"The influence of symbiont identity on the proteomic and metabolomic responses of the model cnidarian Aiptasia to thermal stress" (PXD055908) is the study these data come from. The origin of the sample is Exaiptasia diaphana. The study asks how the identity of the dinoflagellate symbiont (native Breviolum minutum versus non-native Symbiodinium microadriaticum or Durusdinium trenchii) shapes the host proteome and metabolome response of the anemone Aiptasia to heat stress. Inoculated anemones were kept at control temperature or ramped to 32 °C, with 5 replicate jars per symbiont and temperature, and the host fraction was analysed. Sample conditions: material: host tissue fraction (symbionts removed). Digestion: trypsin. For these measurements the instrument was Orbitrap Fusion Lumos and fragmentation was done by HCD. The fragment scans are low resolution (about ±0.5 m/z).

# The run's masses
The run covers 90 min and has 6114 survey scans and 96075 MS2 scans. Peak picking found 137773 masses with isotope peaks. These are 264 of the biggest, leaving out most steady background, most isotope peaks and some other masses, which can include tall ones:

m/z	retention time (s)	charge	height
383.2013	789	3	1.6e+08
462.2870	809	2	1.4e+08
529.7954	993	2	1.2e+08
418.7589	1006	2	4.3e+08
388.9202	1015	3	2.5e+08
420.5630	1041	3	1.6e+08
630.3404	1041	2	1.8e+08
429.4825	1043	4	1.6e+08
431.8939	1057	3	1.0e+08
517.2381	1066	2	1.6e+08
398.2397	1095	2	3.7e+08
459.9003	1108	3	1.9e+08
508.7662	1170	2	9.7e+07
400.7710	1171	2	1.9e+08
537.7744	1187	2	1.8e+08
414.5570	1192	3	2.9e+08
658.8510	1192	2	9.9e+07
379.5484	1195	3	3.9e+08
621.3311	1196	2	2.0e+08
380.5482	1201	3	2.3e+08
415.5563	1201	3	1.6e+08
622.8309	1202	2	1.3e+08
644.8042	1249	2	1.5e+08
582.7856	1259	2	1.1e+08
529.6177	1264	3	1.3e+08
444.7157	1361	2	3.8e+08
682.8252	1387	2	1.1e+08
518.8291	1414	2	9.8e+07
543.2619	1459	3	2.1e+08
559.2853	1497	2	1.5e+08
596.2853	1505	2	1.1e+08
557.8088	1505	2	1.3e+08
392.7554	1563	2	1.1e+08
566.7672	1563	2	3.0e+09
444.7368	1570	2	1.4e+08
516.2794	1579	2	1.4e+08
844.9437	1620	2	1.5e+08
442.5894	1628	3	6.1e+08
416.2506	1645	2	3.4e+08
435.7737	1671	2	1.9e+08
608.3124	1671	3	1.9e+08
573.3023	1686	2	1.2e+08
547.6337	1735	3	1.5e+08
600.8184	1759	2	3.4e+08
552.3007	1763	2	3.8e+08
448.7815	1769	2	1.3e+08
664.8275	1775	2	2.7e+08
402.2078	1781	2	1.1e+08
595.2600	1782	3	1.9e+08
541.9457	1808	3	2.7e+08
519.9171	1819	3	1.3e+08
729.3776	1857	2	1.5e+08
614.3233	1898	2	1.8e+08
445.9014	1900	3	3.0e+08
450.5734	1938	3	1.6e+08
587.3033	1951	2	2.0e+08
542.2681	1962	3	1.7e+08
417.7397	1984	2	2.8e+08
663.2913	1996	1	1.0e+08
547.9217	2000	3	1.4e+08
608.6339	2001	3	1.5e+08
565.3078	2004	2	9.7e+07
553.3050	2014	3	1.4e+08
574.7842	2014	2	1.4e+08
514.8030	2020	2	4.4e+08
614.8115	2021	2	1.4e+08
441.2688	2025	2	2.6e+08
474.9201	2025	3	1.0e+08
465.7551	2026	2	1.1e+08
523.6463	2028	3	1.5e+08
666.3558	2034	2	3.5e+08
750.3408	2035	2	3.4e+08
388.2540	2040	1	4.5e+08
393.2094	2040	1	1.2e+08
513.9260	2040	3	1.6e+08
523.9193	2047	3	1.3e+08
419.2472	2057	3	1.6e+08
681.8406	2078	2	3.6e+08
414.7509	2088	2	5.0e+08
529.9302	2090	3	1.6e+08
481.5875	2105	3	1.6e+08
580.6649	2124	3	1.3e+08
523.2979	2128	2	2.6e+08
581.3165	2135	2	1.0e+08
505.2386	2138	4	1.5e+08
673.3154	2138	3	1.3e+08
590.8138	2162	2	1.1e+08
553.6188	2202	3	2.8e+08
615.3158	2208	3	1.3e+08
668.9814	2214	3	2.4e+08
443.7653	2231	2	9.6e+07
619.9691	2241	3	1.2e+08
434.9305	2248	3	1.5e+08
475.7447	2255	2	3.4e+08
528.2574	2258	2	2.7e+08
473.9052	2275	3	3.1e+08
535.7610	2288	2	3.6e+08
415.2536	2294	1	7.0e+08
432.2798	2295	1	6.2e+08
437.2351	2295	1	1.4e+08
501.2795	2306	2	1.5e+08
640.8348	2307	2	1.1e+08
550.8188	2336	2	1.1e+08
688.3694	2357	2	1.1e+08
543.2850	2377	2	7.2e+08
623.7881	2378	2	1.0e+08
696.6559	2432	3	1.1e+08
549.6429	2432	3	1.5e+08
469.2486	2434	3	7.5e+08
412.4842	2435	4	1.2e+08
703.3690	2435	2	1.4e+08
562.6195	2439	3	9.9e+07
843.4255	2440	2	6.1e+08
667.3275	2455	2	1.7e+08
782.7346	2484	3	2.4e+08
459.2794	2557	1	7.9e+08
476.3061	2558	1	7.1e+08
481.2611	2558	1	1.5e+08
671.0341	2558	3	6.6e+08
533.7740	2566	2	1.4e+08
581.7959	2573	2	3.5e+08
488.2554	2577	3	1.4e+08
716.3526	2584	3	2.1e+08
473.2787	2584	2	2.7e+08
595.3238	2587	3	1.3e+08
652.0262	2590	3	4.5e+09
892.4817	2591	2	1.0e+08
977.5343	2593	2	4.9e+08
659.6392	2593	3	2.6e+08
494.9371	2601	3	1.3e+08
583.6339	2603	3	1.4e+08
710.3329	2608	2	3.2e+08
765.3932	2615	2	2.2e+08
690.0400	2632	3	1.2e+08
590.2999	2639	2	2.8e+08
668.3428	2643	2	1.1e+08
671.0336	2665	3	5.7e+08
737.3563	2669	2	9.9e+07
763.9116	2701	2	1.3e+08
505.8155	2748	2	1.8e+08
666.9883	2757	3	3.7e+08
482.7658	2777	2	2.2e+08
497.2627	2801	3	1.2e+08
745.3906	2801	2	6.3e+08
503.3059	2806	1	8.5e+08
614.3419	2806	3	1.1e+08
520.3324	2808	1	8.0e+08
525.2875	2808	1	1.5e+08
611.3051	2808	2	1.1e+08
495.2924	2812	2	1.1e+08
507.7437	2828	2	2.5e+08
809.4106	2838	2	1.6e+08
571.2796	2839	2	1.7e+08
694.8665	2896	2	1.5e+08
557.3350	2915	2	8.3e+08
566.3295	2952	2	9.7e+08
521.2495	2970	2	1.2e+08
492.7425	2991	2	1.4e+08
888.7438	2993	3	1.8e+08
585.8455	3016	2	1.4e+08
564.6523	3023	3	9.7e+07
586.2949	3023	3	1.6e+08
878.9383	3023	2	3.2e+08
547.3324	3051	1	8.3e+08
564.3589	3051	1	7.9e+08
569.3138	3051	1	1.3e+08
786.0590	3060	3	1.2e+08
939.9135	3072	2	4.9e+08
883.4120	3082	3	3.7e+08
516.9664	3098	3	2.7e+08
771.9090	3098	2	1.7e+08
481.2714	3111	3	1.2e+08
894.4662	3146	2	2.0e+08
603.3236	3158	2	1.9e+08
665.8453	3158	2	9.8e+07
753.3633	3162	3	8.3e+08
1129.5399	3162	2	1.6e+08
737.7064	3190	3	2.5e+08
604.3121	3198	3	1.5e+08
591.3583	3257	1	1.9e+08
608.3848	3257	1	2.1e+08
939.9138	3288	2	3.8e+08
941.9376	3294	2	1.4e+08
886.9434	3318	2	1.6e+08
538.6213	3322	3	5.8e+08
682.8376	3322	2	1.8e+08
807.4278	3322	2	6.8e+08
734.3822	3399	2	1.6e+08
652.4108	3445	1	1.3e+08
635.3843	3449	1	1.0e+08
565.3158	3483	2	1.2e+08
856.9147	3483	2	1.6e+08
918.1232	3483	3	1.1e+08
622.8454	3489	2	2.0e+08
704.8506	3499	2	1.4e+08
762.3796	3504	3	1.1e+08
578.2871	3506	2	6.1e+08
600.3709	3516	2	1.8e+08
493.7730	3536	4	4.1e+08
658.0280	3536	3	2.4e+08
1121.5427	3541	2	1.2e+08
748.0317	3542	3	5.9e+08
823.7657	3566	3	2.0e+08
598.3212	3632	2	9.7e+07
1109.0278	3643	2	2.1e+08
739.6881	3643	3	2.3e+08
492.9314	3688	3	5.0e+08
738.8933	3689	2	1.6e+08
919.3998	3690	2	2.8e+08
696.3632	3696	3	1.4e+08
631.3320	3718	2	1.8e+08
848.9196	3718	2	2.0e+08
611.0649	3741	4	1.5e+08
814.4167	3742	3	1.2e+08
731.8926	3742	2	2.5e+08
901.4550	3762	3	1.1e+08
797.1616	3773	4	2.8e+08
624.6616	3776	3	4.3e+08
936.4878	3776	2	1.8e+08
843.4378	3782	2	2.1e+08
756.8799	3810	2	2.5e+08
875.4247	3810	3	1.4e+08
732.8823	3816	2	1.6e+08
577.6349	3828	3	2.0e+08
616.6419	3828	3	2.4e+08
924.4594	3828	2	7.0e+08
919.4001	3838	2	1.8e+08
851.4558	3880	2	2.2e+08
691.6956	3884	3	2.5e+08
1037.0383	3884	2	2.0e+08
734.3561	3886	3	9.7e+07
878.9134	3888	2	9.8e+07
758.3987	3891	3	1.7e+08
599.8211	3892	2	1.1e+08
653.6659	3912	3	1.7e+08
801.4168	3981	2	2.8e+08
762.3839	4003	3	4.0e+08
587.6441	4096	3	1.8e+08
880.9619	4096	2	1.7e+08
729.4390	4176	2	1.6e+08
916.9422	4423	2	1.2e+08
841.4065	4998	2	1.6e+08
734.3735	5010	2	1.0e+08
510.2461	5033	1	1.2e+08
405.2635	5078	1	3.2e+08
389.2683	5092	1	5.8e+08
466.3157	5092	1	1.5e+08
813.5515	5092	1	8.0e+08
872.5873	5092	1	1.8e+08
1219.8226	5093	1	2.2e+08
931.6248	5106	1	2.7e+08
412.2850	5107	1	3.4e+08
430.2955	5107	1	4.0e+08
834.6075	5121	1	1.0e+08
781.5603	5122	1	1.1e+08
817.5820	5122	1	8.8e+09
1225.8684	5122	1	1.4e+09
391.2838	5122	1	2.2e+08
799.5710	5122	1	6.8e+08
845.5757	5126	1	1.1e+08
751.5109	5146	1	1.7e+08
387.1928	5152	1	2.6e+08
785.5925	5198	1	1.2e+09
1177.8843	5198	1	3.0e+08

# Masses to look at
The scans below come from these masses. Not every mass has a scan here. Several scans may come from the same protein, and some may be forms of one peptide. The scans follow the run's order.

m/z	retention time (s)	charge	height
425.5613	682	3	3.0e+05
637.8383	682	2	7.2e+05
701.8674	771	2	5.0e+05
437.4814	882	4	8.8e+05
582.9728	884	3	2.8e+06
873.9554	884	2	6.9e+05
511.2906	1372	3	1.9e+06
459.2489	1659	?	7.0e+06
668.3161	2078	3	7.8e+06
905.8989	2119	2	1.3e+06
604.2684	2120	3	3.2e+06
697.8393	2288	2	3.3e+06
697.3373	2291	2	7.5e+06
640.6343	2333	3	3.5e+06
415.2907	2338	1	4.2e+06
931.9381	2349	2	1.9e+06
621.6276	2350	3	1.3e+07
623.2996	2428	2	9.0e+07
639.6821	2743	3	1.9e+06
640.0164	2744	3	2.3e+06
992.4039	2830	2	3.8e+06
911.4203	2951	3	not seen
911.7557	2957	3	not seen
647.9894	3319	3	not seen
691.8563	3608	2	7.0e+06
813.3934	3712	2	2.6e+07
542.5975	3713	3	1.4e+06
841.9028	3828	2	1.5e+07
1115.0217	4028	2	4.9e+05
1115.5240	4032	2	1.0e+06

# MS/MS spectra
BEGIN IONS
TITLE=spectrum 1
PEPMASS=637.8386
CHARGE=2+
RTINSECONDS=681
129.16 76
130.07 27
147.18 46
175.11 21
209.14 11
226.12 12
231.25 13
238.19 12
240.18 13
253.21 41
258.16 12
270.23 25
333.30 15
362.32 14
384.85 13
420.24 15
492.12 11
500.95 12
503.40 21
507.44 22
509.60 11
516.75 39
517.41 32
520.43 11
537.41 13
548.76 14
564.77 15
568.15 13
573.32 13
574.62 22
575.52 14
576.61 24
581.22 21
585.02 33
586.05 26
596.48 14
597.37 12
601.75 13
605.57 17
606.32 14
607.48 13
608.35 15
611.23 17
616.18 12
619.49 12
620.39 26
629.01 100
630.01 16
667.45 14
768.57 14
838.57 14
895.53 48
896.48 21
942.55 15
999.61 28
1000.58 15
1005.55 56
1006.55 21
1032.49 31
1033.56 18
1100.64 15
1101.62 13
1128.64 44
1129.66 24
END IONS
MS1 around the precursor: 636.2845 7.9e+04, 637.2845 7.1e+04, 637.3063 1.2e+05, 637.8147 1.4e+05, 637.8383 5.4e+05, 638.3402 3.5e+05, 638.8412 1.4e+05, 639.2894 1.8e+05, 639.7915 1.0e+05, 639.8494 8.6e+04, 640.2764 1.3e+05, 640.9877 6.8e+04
Likeliest peptide: LRPSAAATSSGEK (confidence 0.99)
Source protein: Ig-like domain-containing protein (A0A913Y702)
Assigned peaks:
147.18,y1
333.30,y3
420.24,y4
608.35,y6
1005.55,y11
503.40,y11++
270.23,b2
596.48,b6
667.45,b7
768.57,b8
942.55,b10
999.61,b11
1128.64,b12
129.16,y1-H2O
258.16,y2-H2O
253.21,b2-NH3
838.57,b9-NH3
1100.64,a12
507.44,b5-H2O or y5
629.01,p-H2O++
1000.58,b11 13C
1006.55,y11 13C
1129.66,b12 13C

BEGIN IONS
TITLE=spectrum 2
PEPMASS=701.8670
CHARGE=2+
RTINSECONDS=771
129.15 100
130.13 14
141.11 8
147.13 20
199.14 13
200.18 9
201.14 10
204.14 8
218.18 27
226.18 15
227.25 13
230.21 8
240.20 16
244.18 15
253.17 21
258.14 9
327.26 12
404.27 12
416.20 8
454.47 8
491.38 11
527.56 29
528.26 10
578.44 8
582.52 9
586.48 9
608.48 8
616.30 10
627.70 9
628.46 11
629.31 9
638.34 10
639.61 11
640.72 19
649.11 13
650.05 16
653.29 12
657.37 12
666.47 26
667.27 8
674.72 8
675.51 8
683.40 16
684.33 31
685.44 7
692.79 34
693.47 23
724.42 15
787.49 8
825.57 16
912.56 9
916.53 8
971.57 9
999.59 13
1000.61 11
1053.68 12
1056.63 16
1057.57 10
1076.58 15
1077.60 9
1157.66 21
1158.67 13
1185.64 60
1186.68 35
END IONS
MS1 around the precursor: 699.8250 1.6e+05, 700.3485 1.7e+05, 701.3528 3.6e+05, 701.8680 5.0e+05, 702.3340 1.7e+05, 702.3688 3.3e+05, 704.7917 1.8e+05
Likeliest peptide: (cam)-LRPSAAATSSGEKA (confidence 0.60)
Source protein: Ig-like domain-containing protein (A0A913Y702), if the peptide is right
Assigned peaks:
218.18,y2
404.27,y4
491.38,y5
578.44,y6
1076.58,y12
327.26,b2
582.52,b5
653.29,b6
724.42,b7
825.57,b8
912.56,b9
999.59,b10
1056.63,b11
1185.64,b12
201.14,y2-NH3
971.57,a10
1157.66,a12
692.79,p-H2O++
1057.57,b11 13C
1077.60,y12 13C
1186.68,b12 13C

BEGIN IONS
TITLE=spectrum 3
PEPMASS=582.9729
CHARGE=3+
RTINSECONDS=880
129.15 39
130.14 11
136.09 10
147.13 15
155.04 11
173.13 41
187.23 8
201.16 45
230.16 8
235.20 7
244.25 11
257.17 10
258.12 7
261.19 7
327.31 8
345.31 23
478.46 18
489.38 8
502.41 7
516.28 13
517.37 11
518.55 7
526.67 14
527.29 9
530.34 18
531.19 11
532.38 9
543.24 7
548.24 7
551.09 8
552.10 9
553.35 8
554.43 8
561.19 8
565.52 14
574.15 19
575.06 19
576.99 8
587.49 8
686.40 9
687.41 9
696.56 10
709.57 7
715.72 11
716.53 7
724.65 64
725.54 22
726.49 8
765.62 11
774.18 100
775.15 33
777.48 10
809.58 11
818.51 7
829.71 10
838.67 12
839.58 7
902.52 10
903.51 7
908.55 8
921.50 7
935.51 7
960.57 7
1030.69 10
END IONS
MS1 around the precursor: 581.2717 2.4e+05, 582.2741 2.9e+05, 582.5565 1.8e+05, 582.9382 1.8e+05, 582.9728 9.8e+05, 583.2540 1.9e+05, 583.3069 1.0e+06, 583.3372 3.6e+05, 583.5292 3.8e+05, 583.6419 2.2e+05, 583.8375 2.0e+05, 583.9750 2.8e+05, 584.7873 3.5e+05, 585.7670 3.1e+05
Likeliest peptide: AEVGC(cam)TVKDTVNKPTK (confidence 0.99)
Source protein: Ig-like domain-containing protein (A0A913Y702)
Assigned peaks:
147.13,y1
345.31,y3
587.49,y5
686.40,y6
902.52,y8
1030.69,y9
565.52,y10++
724.65,y13++
774.18,y14++
838.67,y15++
201.16,b2
960.57,b9
129.15,y1-H2O
230.16,y2-H2O
327.31,y3-H2O
829.71,y15-H2O++
173.13,a2
489.38,a5
903.51,y8 13C

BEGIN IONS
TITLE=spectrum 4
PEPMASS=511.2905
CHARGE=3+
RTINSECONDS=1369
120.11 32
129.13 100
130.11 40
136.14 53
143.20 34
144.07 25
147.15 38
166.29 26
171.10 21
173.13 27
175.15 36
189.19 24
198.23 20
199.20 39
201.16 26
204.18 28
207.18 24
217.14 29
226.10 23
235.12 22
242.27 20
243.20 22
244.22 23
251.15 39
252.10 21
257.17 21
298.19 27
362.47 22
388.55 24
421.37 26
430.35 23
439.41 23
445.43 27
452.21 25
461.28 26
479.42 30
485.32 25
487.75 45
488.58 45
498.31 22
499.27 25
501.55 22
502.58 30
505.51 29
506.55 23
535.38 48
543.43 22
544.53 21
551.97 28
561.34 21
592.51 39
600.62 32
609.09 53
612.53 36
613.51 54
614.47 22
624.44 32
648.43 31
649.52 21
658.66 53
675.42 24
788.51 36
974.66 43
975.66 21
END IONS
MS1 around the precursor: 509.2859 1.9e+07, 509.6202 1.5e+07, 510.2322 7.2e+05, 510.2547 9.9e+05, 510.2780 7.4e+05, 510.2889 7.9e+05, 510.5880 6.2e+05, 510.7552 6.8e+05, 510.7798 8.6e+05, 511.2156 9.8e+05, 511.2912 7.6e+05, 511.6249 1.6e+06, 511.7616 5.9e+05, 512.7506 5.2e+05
Likeliest peptide: DTVNKPTKINFVR (confidence 0.99)
Source protein: Ig-like domain-containing protein (A0A913Y702)
Assigned peaks:
175.15,y1
421.37,y3
535.38,y4
648.43,y5
974.66,y8
487.75,y8++
551.97,y9++
609.09,y10++
658.66,y11++
217.14,b2
499.27,b9++
257.17,y2-NH3
298.19,b3-H2O
189.19,a2
430.35,b4 or y7-H2O++
439.41,y7++ or y11+++
505.51,p-H2O+++
120.11,imm(F)
975.66,y8 13C

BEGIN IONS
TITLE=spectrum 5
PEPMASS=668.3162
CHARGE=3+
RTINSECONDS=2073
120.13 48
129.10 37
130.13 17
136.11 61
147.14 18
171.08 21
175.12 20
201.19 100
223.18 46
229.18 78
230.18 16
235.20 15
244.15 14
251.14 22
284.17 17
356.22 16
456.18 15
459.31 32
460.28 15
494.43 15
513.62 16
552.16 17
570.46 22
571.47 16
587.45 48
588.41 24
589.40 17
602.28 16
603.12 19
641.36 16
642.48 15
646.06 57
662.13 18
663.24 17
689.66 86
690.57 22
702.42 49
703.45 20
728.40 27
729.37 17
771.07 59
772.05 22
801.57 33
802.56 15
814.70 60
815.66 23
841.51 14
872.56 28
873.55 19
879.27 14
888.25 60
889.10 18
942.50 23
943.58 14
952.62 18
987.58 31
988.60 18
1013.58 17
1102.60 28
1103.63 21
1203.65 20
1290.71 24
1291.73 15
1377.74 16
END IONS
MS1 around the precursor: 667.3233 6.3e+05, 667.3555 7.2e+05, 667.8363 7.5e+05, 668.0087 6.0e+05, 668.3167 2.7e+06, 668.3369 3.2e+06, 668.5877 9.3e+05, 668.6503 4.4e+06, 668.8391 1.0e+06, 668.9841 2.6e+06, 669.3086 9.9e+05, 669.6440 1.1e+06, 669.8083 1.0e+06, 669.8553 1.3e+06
Likeliest peptide: VEFSYSSTDDAVDKGQVR (confidence 0.99)
Source protein: Ig-like domain-containing protein (A0A913Y702)
Assigned peaks:
175.12,y1
459.31,y4
587.45,y5
702.42,y6
872.56,y8
987.58,y9
494.43,y9++
1102.60,y10
552.16,y10++
1203.65,y11
1290.71,y12
646.06,y12++
1377.74,y13
689.66,y13++
771.07,y14++
814.70,y15++
888.25,y16++
952.62,y17++
229.18,b2
570.46,y5-NH3
201.19,a2
801.57,y7 or b15++
120.13,imm(F)
136.11,imm(Y)
588.41,y5 13C
703.45,y6 13C
873.55,y8 13C
988.60,y9 13C
1103.63,y10 13C
1291.73,y12 13C

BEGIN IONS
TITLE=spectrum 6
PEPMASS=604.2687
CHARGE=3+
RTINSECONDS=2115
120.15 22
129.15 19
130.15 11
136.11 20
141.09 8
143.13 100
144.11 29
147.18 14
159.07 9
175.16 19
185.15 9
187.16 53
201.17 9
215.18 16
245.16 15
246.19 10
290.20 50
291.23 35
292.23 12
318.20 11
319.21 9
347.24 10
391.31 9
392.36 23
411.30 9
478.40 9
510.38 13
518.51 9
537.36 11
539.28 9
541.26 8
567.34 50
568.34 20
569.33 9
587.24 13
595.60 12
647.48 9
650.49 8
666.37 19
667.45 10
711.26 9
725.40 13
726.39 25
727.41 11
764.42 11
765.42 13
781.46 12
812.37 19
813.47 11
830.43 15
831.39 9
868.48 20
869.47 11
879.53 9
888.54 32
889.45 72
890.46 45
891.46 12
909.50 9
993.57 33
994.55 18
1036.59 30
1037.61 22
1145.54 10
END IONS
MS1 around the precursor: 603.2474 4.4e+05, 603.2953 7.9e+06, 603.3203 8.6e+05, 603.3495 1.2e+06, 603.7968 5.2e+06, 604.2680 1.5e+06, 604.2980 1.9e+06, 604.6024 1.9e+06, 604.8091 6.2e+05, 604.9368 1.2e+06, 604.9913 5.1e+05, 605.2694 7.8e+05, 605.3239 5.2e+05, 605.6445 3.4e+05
Likeliest peptide: M(ox)EDHSLTISDVGYGDR (confidence 0.99)
Source protein: Ig-like domain-containing protein (A0A913Y702)
Assigned peaks:
175.16,y1
290.20,y2
347.24,y3
510.38,y4
567.34,y5
666.37,y6
781.46,y7
391.31,y7++
868.48,y8
830.43,b7
1145.54,b10
764.42,y7-NH3
812.37,b7-H2O
120.15,a1
136.11,imm(Y)
568.34,y5 13C
667.45,y6 13C
813.47,b7-H2O 13C
831.39,b7 13C
869.47,y8 13C

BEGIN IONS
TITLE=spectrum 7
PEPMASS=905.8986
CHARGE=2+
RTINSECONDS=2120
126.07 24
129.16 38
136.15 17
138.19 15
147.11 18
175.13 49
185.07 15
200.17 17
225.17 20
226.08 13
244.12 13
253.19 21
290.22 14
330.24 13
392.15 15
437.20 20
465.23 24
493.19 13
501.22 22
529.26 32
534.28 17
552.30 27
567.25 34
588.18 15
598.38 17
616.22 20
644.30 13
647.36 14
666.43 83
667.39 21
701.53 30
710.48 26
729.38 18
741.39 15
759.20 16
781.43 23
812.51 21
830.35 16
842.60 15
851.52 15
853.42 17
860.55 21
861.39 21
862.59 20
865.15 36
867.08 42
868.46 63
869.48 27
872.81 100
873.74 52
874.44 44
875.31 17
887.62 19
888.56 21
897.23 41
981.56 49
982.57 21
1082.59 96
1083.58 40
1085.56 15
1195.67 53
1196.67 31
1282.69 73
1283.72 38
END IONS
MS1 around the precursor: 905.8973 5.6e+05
Same neutral mass as scan 6, at another charge and at about the same time. Recurring here: scan 6's b7, y1, y2, y5, y6, y7 and y8.
Likeliest peptide: M(ox)EDHSLTISDVGYGDR (confidence 0.99)
Source protein: Ig-like domain-containing protein (A0A913Y702)
Assigned peaks:
175.13,y1
290.22,y2
567.25,y5
666.43,y6
781.43,y7
868.46,y8
981.56,y9
1082.59,y10
1195.67,y11
1282.69,y12
710.48,y13++
392.15,b3
529.26,b4
616.22,b5
729.38,b6
830.35,b7
330.24,y3-NH3
493.19,y4-NH3
812.51,b7-H2O
501.22,a4
588.18,a5
598.38,y11++ or b5-H2O
897.23,p-H2O++
136.15,imm(Y)
667.39,y6 13C
869.48,y8 13C
982.57,y9 13C
1083.58,y10 13C
1196.67,y11 13C
1283.72,y12 13C

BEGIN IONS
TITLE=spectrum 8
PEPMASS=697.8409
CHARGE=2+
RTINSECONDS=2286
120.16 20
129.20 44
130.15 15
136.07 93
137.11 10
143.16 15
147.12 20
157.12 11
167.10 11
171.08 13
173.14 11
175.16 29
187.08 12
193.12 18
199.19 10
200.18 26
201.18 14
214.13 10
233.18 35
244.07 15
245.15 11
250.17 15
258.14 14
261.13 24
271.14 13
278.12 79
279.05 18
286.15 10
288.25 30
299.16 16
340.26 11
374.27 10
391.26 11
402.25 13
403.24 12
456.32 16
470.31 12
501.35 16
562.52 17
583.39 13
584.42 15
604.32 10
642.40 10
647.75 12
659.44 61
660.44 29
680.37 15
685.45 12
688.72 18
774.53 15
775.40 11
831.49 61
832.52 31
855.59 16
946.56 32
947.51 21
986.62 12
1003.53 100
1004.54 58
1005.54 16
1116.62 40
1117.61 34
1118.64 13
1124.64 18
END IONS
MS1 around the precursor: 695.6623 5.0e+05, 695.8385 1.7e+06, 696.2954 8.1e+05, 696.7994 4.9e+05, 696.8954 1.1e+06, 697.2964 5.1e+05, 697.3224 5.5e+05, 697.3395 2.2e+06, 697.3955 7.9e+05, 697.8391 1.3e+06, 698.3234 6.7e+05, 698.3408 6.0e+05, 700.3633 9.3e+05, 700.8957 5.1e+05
Likeliest peptide: YNLGDGDGTVNIR at M+1 (confidence 0.99)
Source protein: Uncharacterized protein (A0A913XNT5)
Assigned peaks:
175.16,y1
288.25,y2
402.25,y3
501.35,y4
659.44,y6
774.53,y7
831.49,y8
946.56,y9
1003.53,y10
1116.62,y11
278.12,b2
391.26,b3
157.12,y1-H2O
584.42,y5-H2O
642.40,y6-NH3
261.13,b2-NH3
374.27,b3-NH3
250.17,a2
660.44,y6 13C
832.52,y8 13C
947.51,y9 13C
1004.54,y10 13C
1117.61,y11 13C

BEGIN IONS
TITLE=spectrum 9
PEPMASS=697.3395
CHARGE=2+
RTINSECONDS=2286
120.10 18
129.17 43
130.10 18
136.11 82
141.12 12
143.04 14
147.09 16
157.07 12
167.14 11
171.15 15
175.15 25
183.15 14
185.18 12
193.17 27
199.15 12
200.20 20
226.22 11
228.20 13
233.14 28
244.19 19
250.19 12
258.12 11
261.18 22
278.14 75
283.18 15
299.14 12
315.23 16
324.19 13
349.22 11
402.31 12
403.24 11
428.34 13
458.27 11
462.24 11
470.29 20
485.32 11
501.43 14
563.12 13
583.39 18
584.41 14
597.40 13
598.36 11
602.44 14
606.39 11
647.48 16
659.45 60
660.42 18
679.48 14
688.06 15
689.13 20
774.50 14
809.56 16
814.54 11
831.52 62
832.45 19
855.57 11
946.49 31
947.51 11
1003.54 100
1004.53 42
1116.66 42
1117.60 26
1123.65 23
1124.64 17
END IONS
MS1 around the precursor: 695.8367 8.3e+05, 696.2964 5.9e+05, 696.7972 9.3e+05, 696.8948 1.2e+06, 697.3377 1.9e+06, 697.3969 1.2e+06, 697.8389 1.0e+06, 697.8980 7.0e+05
Likeliest peptide: YNLGDGDGTVNIR (confidence 0.99)
Source protein: Uncharacterized protein (A0A913XNT5)
Assigned peaks:
175.15,y1
402.31,y3
501.43,y4
602.44,y5
659.45,y6
774.50,y7
831.52,y8
946.49,y9
1003.54,y10
1116.66,y11
278.14,b2
157.07,y1-H2O
261.18,b2-NH3
250.19,a2
660.42,y6 13C
832.45,y8 13C
947.51,y9 13C
1004.53,y10 13C
1117.60,y11 13C

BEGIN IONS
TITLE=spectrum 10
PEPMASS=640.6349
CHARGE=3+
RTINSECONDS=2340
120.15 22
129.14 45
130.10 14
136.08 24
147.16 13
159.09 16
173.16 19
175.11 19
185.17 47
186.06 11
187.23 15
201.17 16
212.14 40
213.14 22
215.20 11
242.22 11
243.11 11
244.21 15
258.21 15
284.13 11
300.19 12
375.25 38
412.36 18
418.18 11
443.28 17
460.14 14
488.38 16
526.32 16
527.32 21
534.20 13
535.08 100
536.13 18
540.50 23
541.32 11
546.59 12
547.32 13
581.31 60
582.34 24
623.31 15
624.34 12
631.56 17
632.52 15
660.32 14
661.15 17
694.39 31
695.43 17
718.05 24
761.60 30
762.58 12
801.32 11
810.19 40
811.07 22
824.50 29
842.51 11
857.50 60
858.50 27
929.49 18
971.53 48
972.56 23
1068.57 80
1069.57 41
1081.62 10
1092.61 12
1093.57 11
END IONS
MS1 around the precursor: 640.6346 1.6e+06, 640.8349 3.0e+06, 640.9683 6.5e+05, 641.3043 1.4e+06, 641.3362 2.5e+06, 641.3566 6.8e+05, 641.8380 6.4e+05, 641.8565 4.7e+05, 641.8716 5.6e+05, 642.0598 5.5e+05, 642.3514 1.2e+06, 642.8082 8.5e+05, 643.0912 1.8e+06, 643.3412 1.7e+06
Likeliest peptide: VSDPSDGGLYSC(cam)H(cam)LISR (confidence 0.90)
Source protein: Ig-like domain-containing protein (A0A913Y702)
Assigned peaks:
175.11,y1
375.25,y3
488.38,y4
842.51,y6
929.49,y7
1092.61,y8
660.32,y11++
718.05,y12++
761.60,y13++
810.19,y14++
187.23,b2
824.50,y6-H2O
284.13,b3-H2O
159.09,a2
136.08,imm(Y)
1093.57,y8 13C

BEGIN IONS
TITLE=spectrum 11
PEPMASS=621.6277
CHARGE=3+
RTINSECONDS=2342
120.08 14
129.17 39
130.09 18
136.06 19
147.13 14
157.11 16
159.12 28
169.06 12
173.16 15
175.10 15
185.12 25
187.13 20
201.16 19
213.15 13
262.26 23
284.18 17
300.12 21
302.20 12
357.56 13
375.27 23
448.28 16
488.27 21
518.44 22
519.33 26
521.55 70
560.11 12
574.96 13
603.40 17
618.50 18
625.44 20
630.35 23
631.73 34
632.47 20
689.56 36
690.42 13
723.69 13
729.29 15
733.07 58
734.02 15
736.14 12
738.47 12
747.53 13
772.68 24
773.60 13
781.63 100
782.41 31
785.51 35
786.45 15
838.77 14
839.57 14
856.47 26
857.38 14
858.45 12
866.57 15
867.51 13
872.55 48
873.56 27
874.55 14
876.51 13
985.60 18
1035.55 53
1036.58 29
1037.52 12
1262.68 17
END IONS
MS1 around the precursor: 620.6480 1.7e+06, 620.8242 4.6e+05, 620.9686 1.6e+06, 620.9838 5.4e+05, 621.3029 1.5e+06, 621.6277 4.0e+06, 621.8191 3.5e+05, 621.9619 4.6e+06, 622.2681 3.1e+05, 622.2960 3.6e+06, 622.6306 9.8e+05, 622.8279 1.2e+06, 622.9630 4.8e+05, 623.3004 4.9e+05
Relative to scan 10, the neutral mass is about 57.02 Da lighter. The peaks in common include scan 10's b2, y1, y3 and y4. Moved by the same mass, divided by the ion's charge: scan 10's y6 to 785.51, y7 to 872.55, y8 to 1035.55, y11++ to 631.73, y12++ to 689.56.
Likeliest peptide: VSDPSDGGLYSC(cam)HLISR (confidence 0.99)
Source protein: Ig-like domain-containing protein (A0A913Y702)
Assigned peaks:
175.10,y1
262.26,y2
375.27,y3
488.27,y4
625.44,y5
785.51,y6
872.55,y7
1035.55,y8
518.44,y8++
574.96,y9++
603.40,y10++
1262.68,y11
631.73,y11++
689.56,y12++
733.07,y13++
781.63,y14++
521.55,y14+++
187.13,b2
302.20,b3
157.11,y1-H2O
169.06,b2-H2O
284.18,b3-H2O
159.12,a2
630.35,a7
136.06,imm(Y)
786.45,y6 13C
873.56,y7 13C
1036.58,y8 13C

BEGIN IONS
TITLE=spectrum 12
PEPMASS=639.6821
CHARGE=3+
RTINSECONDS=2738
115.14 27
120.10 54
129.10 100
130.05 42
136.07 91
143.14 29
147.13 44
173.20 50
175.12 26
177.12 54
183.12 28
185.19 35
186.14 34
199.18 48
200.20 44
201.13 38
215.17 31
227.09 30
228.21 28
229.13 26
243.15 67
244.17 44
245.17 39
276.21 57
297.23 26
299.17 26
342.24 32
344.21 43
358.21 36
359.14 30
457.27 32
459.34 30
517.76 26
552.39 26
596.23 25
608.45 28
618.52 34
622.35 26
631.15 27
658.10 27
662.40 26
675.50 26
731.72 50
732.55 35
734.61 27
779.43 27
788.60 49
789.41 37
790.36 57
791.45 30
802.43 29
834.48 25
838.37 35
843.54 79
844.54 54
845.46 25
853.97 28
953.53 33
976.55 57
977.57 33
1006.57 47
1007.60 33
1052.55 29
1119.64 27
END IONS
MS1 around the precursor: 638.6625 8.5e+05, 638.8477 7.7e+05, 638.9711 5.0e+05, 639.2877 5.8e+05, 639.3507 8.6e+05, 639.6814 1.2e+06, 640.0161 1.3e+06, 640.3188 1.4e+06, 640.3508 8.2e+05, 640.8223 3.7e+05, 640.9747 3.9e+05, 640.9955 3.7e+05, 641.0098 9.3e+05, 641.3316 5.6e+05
Likeliest peptide: GGQVIDEVLYPKEQTLK (confidence 0.99)
Source protein: Ig-like domain-containing protein (A0A913Y702)
Assigned peaks:
147.13,y1
618.52,y5
843.54,y7
1006.57,y8
1119.64,y9
731.72,y12++
788.60,y13++
838.37,y14++
115.14,b2
243.15,b3
342.24,b4
129.10,y1-H2O
552.39,b6-H2O
215.17,a3
136.07,imm(Y)
844.54,y7 13C
1007.60,y8 13C

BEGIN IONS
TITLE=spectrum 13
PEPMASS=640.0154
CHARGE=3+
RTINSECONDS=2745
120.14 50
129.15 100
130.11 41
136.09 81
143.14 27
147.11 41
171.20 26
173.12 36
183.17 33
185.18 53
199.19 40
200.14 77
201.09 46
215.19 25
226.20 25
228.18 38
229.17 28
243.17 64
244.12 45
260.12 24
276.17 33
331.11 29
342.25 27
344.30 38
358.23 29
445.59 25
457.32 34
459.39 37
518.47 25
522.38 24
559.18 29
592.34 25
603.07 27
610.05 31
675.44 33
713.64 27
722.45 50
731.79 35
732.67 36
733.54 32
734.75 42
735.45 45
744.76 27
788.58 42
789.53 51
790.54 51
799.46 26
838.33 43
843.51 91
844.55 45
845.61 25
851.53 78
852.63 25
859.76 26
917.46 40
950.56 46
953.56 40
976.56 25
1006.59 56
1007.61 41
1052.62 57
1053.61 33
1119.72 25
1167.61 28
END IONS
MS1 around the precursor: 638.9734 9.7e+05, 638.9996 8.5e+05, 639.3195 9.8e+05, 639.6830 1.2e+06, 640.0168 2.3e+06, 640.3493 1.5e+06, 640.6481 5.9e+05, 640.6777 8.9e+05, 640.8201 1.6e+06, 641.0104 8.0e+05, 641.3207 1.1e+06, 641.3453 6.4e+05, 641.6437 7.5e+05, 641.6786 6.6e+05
Likeliest peptide: GGQVIDEVLYPKEQTLK at M+1 (confidence 0.99)
Source protein: Ig-like domain-containing protein (A0A913Y702)
Assigned peaks:
147.11,y1
260.12,y2
843.51,y7
1006.59,y8
1119.72,y9
610.05,y10++
731.79,y12++
788.58,y13++
838.33,y14++
559.18,y14+++
243.17,b3
342.25,b4
129.15,y1-H2O
226.20,b3-NH3
215.19,a3
136.09,imm(Y)
844.55,y7 13C
1007.61,y8 13C

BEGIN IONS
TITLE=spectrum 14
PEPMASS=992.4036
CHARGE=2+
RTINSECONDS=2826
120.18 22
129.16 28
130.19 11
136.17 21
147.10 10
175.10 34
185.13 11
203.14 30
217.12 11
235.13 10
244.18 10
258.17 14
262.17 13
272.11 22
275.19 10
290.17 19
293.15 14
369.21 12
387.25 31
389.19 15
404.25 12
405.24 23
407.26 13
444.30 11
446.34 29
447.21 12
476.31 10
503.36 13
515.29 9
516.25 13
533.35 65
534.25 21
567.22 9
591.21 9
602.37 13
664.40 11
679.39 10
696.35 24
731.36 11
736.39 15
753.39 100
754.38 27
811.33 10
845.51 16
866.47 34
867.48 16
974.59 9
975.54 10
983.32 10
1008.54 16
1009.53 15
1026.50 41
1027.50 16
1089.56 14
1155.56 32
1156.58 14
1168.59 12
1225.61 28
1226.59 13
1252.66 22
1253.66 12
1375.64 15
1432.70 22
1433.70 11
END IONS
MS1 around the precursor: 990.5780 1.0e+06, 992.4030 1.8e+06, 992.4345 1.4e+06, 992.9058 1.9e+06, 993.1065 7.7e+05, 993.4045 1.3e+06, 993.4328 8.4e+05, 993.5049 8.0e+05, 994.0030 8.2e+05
Likeliest peptide: DSSDFGGYEC(cam)IGYSGNQK (confidence 0.99)
Source protein: Ig-like domain-containing protein (A0A913Y702)
Assigned peaks:
147.10,y1
275.19,y2
389.19,y3
446.34,y4
533.35,y5
696.35,y6
753.39,y7
866.47,y8
1026.50,y9
1155.56,y10
1375.64,y12
1432.70,y13
203.14,b2
290.17,b3
405.24,b4
129.16,y1-H2O
258.17,y2-NH3
515.29,y5-H2O
736.39,y7-NH3
1008.54,y9-H2O
185.13,b2-H2O
272.11,b3-H2O
387.25,b4-H2O
591.21,b6-H2O
811.33,b8-H2O
175.10,a2
262.17,a3
679.39,y6-NH3 or y12-H2O++
983.32,p-H2O++
120.18,imm(F)
136.17,imm(Y)
447.21,y4 13C
754.38,y7 13C
867.48,y8 13C
1027.50,y9 13C
1156.58,y10 13C
1433.70,y13 13C

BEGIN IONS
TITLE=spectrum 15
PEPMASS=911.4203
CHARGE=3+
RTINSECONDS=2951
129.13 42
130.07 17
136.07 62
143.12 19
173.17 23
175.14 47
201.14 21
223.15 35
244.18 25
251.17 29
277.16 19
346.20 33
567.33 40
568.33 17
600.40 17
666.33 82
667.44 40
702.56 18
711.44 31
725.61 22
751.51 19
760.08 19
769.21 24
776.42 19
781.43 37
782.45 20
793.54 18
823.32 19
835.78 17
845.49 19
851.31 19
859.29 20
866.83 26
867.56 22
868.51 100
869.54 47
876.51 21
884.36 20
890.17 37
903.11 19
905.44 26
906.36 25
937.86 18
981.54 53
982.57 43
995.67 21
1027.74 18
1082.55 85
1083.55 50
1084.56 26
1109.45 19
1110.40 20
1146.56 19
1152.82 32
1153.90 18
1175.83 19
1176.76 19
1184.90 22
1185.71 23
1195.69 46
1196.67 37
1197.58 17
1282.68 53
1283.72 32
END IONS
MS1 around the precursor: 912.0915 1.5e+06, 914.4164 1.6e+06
Likeliest peptide: YSLSNLDKM(ox)EDHSLTISDVGYGDR at M+1 (confidence 0.90); else YSLSN(deam)LDKM(ox)EDHSLTISDVGYGDR (confidence 0.10)
A deamidated peptide is hard to tell from a heavier isotope of the unmodified one.
Source protein: Ig-like domain-containing protein (A0A913Y702)
Assigned peaks (top candidate):
175.14,y1
567.33,y5
666.33,y6
781.43,y7
868.51,y8
981.54,y9
1082.55,y10
1195.69,y11
1282.68,y12
1027.74,y18++
1184.90,y21++
251.17,b2
793.54,b7
725.61,b12++
769.21,b13++
1175.83,y21-H2O++
346.20,b3-H2O
776.42,b7-NH3
760.08,b13-H2O++
223.15,a2
905.44,p-H2O+++
136.07,imm(Y)
568.33,y5 13C
667.44,y6 13C
782.45,y7 13C
869.54,y8 13C
1083.55,y10 13C
1196.67,y11 13C
1283.72,y12 13C

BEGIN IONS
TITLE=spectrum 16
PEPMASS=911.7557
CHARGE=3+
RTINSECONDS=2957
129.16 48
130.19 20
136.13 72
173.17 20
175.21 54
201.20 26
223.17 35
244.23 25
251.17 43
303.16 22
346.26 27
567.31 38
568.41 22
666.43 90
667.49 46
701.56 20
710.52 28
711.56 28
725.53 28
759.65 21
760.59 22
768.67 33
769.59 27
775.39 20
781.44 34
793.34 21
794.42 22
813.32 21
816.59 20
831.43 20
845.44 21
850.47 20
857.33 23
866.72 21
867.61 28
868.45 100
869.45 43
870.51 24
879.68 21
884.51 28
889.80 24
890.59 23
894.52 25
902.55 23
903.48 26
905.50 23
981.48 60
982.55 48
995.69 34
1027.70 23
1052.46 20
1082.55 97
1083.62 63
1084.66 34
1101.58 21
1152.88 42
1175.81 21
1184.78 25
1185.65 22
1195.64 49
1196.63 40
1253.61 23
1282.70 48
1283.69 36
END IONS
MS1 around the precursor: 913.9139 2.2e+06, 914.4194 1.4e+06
Likeliest peptide: YSLSNLDKM(ox)EDHSLTISDVGYGDR at M+2 (confidence 0.99)
Source protein: Ig-like domain-containing protein (A0A913Y702)
Assigned peaks:
175.21,y1
567.31,y5
666.43,y6
781.44,y7
868.45,y8
981.48,y9
1082.55,y10
1195.64,y11
1282.70,y12
710.52,y13++
1027.70,y18++
1184.78,y21++
251.17,b2
793.34,b7
725.53,b12++
850.47,y8-H2O
701.56,y13-H2O++
1175.81,y21-H2O++
346.26,b3-H2O
775.39,b7-H2O
903.48,b8-H2O
816.59,b14-H2O++
223.17,a2
136.13,imm(Y)
667.49,y6 13C
869.45,y8 13C
982.55,y9 13C
1083.62,y10 13C
1196.63,y11 13C
1283.69,y12 13C

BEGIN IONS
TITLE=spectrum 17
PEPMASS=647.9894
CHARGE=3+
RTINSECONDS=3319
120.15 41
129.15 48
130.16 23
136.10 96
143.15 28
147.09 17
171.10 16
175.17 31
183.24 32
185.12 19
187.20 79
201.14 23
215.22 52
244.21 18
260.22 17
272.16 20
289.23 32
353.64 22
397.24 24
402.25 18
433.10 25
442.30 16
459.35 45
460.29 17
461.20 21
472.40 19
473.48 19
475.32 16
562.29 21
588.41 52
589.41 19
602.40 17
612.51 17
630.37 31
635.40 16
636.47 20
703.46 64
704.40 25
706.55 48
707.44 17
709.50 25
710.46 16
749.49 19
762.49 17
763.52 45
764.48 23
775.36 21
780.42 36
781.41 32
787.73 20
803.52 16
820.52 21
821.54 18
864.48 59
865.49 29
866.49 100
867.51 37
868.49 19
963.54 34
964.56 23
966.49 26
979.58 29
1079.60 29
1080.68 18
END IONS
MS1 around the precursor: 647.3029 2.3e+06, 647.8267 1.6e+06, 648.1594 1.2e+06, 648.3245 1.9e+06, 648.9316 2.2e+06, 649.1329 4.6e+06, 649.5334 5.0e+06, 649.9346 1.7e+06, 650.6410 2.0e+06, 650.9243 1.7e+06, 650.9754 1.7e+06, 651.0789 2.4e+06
Likeliest peptide: TSKFGDIDVIYDEGIGGR (confidence 0.99)
Source protein: Ig-like domain-containing protein (A0A913Y702)
Assigned peaks:
175.17,y1
289.23,y3
402.25,y4
459.35,y5
588.41,y6
703.46,y7
866.49,y8
979.58,y9
636.47,b6
749.49,b7
864.48,b8
963.54,b9
215.22,y2-NH3
442.30,y5-NH3
171.10,b2-H2O
473.48,b9-H2O++
120.15,imm(F)
136.10,imm(Y)
460.29,y5 13C
589.41,y6 13C
704.40,y7 13C
865.49,b8 13C
867.51,y8 13C
964.56,b9 13C

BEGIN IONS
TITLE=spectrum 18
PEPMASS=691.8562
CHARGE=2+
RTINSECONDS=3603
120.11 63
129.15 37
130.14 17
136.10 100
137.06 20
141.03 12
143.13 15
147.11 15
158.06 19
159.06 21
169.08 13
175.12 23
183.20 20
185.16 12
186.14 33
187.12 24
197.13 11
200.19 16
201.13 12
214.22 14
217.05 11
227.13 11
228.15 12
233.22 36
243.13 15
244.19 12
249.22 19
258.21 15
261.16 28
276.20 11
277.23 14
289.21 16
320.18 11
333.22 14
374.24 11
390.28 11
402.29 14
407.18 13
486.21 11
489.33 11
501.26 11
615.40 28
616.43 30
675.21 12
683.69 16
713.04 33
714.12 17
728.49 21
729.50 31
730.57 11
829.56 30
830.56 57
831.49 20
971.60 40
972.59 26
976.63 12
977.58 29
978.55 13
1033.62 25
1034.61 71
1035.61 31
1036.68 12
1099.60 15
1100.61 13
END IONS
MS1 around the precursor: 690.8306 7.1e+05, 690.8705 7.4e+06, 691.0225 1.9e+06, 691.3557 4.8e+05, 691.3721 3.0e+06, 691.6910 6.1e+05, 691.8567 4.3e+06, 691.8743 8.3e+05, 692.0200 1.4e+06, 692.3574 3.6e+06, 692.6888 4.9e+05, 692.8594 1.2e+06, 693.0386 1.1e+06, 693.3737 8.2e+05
Likeliest peptide: DAYGFTINVINR (confidence 0.99)
Source protein: Ig-like domain-containing protein (A0A913Y702)
Assigned peaks:
175.12,y1
289.21,y2
402.29,y3
501.26,y4
615.40,y5
728.49,y6
829.56,y7
976.63,y8
1033.62,y9
187.12,b2
407.18,b4
169.08,b2-H2O
159.06,a2
120.11,imm(F)
136.10,imm(Y)

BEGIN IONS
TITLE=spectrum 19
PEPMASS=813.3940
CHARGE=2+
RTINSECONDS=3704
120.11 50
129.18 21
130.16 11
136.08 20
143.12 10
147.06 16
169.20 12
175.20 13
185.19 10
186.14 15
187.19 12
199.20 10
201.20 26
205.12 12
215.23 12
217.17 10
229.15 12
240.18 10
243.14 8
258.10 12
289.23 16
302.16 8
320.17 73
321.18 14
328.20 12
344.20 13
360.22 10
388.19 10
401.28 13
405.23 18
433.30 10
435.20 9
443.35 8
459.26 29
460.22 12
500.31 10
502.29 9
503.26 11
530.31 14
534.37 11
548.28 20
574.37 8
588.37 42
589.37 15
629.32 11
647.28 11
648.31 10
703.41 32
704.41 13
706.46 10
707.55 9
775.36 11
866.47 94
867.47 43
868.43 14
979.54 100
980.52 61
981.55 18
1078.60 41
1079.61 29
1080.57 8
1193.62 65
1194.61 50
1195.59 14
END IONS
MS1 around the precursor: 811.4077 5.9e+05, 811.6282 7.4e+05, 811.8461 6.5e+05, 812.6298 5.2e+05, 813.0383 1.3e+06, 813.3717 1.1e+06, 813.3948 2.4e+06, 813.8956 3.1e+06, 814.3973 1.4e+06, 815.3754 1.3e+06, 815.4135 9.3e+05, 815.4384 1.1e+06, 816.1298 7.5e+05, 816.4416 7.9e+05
Relative to scan 17, the neutral mass is about 316.17 Da lighter. Recurring here: scan 17's y1, y3, y5, y6, y7, y8 and y9. Shifted by that mass: scan 17's b6 to 320.17 (b3 here), b7 to 433.30 (b4 here), b8 to 548.28 (b5 here), b9 to 647.28 (b6 here).
Likeliest peptide: FGDIDVIYDEGIGGR (confidence 0.99)
Source protein: Ig-like domain-containing protein (A0A913Y702)
Assigned peaks:
175.20,y1
289.23,y3
459.26,y5
588.37,y6
703.41,y7
866.47,y8
979.54,y9
1078.60,y10
1193.62,y11
205.12,b2
320.17,b3
433.30,b4
548.28,b5
647.28,b6
302.16,b3-H2O
530.31,b5-H2O
629.32,b6-H2O
405.23,a4
136.08,imm(Y)
460.22,y5 13C
589.37,y6 13C
704.41,y7 13C
867.47,y8 13C
980.52,y9 13C
1079.61,y10 13C
1194.61,y11 13C

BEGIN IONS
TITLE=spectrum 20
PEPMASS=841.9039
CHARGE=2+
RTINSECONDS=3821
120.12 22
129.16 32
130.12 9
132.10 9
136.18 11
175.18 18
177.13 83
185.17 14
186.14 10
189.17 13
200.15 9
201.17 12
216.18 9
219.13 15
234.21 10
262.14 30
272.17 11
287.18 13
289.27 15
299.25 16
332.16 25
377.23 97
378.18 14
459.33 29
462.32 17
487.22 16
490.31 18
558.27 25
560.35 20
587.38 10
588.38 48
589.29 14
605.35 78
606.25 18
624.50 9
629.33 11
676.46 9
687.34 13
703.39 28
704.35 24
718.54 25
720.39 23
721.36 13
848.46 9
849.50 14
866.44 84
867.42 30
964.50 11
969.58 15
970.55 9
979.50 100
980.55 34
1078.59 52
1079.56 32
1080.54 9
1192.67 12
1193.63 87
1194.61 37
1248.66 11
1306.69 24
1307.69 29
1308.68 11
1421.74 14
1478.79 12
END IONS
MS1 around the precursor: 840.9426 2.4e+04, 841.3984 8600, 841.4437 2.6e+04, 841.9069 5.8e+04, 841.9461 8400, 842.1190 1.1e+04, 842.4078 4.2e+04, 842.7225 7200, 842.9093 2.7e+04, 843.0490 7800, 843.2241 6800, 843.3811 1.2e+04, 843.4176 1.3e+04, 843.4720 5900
Compared with scan 19, the neutral mass is about 57.02 Da heavier. Shared peaks include scan 19's y3, y5, y6, y7, y8, y9, y10 and y11. Shifted by that mass: that scan's b2 to 262.14, b3 to 377.23, b4 to 490.31, b5 to 605.35, b6 to 704.35.
Likeliest peptide: (cam)-FGDIDVIYDEGIGGR (confidence 0.85)
Source protein: Ig-like domain-containing protein (A0A913Y702)
Assigned peaks:
175.18,y1
289.27,y3
459.33,y5
588.38,y6
703.39,y7
866.44,y8
979.50,y9
1078.59,y10
1193.63,y11
1306.69,y12
1421.74,y13
1478.79,y14
262.14,b2
377.23,b3
490.31,b4
605.35,b5
704.35,b6
272.17,y3-NH3
848.46,y8-H2O
587.38,b5-H2O
177.13,a1
234.21,a2
462.32,a4
676.46,a6
120.12,imm(F)
136.18,imm(Y)
378.18,b3 13C
589.29,y6 13C
606.25,b5 13C
867.42,y8 13C
1079.56,y10 13C
1194.61,y11 13C

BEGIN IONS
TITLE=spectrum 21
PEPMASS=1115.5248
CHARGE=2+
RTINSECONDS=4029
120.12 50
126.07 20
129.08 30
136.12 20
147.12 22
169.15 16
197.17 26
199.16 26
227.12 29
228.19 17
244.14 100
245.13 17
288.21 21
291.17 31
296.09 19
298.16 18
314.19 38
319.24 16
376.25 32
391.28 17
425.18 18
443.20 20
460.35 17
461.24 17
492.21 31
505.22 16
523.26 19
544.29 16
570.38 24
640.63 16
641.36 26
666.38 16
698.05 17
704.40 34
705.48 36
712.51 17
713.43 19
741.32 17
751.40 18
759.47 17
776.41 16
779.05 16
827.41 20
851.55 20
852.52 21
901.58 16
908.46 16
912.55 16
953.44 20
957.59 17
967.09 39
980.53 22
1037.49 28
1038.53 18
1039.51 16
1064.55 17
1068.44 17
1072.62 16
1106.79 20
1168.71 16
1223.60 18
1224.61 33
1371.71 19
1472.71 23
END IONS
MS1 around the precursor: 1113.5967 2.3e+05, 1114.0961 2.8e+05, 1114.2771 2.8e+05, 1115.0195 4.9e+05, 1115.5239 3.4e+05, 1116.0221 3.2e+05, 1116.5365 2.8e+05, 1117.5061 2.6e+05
Likeliest peptide: VPTPESFTFGEGEFPDTFPK at M+1 (confidence 0.99)
Source protein: Uncharacterized protein (A0A913XNT5)
Assigned peaks:
147.12,y1
244.14,y2
391.28,y3
492.21,y4
704.40,y6
851.55,y7
980.53,y8
1037.49,y9
1223.60,y11
197.17,b2
298.16,b3
129.08,y1-H2O
227.12,y2-NH3
957.59,y17-H2O++
169.15,a2
120.12,imm(F)
1038.53,y9 13C

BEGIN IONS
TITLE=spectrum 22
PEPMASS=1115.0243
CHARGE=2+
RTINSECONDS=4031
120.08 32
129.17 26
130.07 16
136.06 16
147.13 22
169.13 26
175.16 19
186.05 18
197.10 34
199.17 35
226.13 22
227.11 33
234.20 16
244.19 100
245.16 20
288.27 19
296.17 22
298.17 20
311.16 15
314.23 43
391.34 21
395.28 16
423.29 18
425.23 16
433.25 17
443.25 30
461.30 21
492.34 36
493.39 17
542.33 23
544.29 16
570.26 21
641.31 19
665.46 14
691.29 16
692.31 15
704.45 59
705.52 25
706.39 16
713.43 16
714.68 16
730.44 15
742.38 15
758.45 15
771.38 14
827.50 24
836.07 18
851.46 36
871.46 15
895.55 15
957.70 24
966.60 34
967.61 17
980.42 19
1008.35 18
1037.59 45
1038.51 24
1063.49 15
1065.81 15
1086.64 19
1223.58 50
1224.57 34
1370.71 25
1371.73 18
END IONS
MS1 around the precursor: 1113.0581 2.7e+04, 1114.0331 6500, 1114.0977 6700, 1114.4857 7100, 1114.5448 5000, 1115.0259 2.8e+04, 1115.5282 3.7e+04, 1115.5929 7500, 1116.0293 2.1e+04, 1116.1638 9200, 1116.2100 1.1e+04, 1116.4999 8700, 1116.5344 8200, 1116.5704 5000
Likeliest peptide: VPTPESFTFGEGEFPDTFPK (confidence 0.99)
Source protein: Uncharacterized protein (A0A913XNT5)
Assigned peaks:
147.13,y1
244.19,y2
391.34,y3
492.34,y4
704.45,y6
851.46,y7
980.42,y8
1037.59,y9
1223.58,y11
1370.71,y12
966.60,y17++
1065.81,y19++
197.10,b2
298.17,b3
395.28,b4
758.45,b7
1063.49,b10
129.17,y1-H2O
226.13,y2-H2O
169.13,a2
730.44,a7
120.08,imm(F)
705.52,y6 13C
1038.51,y9 13C
1224.57,y11 13C
1371.73,y12 13C

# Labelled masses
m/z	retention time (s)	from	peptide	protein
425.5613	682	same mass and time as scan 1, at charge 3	LRPSAAATSSGEK	Ig-like domain-containing protein (A0A913Y702)
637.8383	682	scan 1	LRPSAAATSSGEK	Ig-like domain-containing protein (A0A913Y702)
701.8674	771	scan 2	(cam)-LRPSAAATSSGEKA (uncertain)	Ig-like domain-containing protein (A0A913Y702), if the peptide is right
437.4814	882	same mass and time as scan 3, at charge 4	AEVGC(cam)TVKDTVNKPTK	Ig-like domain-containing protein (A0A913Y702)
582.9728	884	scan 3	AEVGC(cam)TVKDTVNKPTK	Ig-like domain-containing protein (A0A913Y702)
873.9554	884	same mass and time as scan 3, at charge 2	AEVGC(cam)TVKDTVNKPTK	Ig-like domain-containing protein (A0A913Y702)
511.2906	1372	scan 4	DTVNKPTKINFVR	Ig-like domain-containing protein (A0A913Y702)
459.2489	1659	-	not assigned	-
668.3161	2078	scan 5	VEFSYSSTDDAVDKGQVR	Ig-like domain-containing protein (A0A913Y702)
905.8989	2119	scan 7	M(ox)EDHSLTISDVGYGDR	Ig-like domain-containing protein (A0A913Y702)
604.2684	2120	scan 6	M(ox)EDHSLTISDVGYGDR	Ig-like domain-containing protein (A0A913Y702)
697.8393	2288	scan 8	YNLGDGDGTVNIR at M+1	Uncharacterized protein (A0A913XNT5)
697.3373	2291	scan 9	YNLGDGDGTVNIR	Uncharacterized protein (A0A913XNT5)
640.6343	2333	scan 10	VSDPSDGGLYSC(cam)H(cam)LISR	Ig-like domain-containing protein (A0A913Y702)
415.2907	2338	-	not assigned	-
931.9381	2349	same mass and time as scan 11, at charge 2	VSDPSDGGLYSC(cam)HLISR	Ig-like domain-containing protein (A0A913Y702)
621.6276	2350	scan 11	VSDPSDGGLYSC(cam)HLISR	Ig-like domain-containing protein (A0A913Y702)
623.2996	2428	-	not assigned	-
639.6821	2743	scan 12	GGQVIDEVLYPKEQTLK	Ig-like domain-containing protein (A0A913Y702)
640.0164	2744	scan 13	GGQVIDEVLYPKEQTLK at M+1	Ig-like domain-containing protein (A0A913Y702)
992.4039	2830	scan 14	DSSDFGGYEC(cam)IGYSGNQK	Ig-like domain-containing protein (A0A913Y702)
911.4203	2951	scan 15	YSLSNLDKM(ox)EDHSLTISDVGYGDR at M+1	Ig-like domain-containing protein (A0A913Y702)
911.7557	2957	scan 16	YSLSNLDKM(ox)EDHSLTISDVGYGDR at M+2	Ig-like domain-containing protein (A0A913Y702)
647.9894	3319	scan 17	TSKFGDIDVIYDEGIGGR	Ig-like domain-containing protein (A0A913Y702)
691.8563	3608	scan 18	DAYGFTINVINR	Ig-like domain-containing protein (A0A913Y702)
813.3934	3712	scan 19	FGDIDVIYDEGIGGR	Ig-like domain-containing protein (A0A913Y702)
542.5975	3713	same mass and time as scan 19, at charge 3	FGDIDVIYDEGIGGR	Ig-like domain-containing protein (A0A913Y702)
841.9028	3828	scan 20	(cam)-FGDIDVIYDEGIGGR	Ig-like domain-containing protein (A0A913Y702)
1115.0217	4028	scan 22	VPTPESFTFGEGEFPDTFPK	Uncharacterized protein (A0A913XNT5)
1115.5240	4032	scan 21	VPTPESFTFGEGEFPDTFPK at M+1	Uncharacterized protein (A0A913XNT5)

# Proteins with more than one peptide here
- Scans 1, 3, 4, 5, 6, 7, 10, 11, 12, 13, 14, 15, 16, 17, 18, 19 and 20: 12 peptides of Ig-like domain-containing protein (A0A913Y702). These scans cover residues 44-82, 109-138, 183-199, 205-221, 297-320 and 396-426 of its 427 residues. Scan 2 may belong here too.
- Scans 8, 9, 21 and 22: 2 peptides of Uncharacterized protein (A0A913XNT5). These scans cover residues 326-358 of its 405 residues.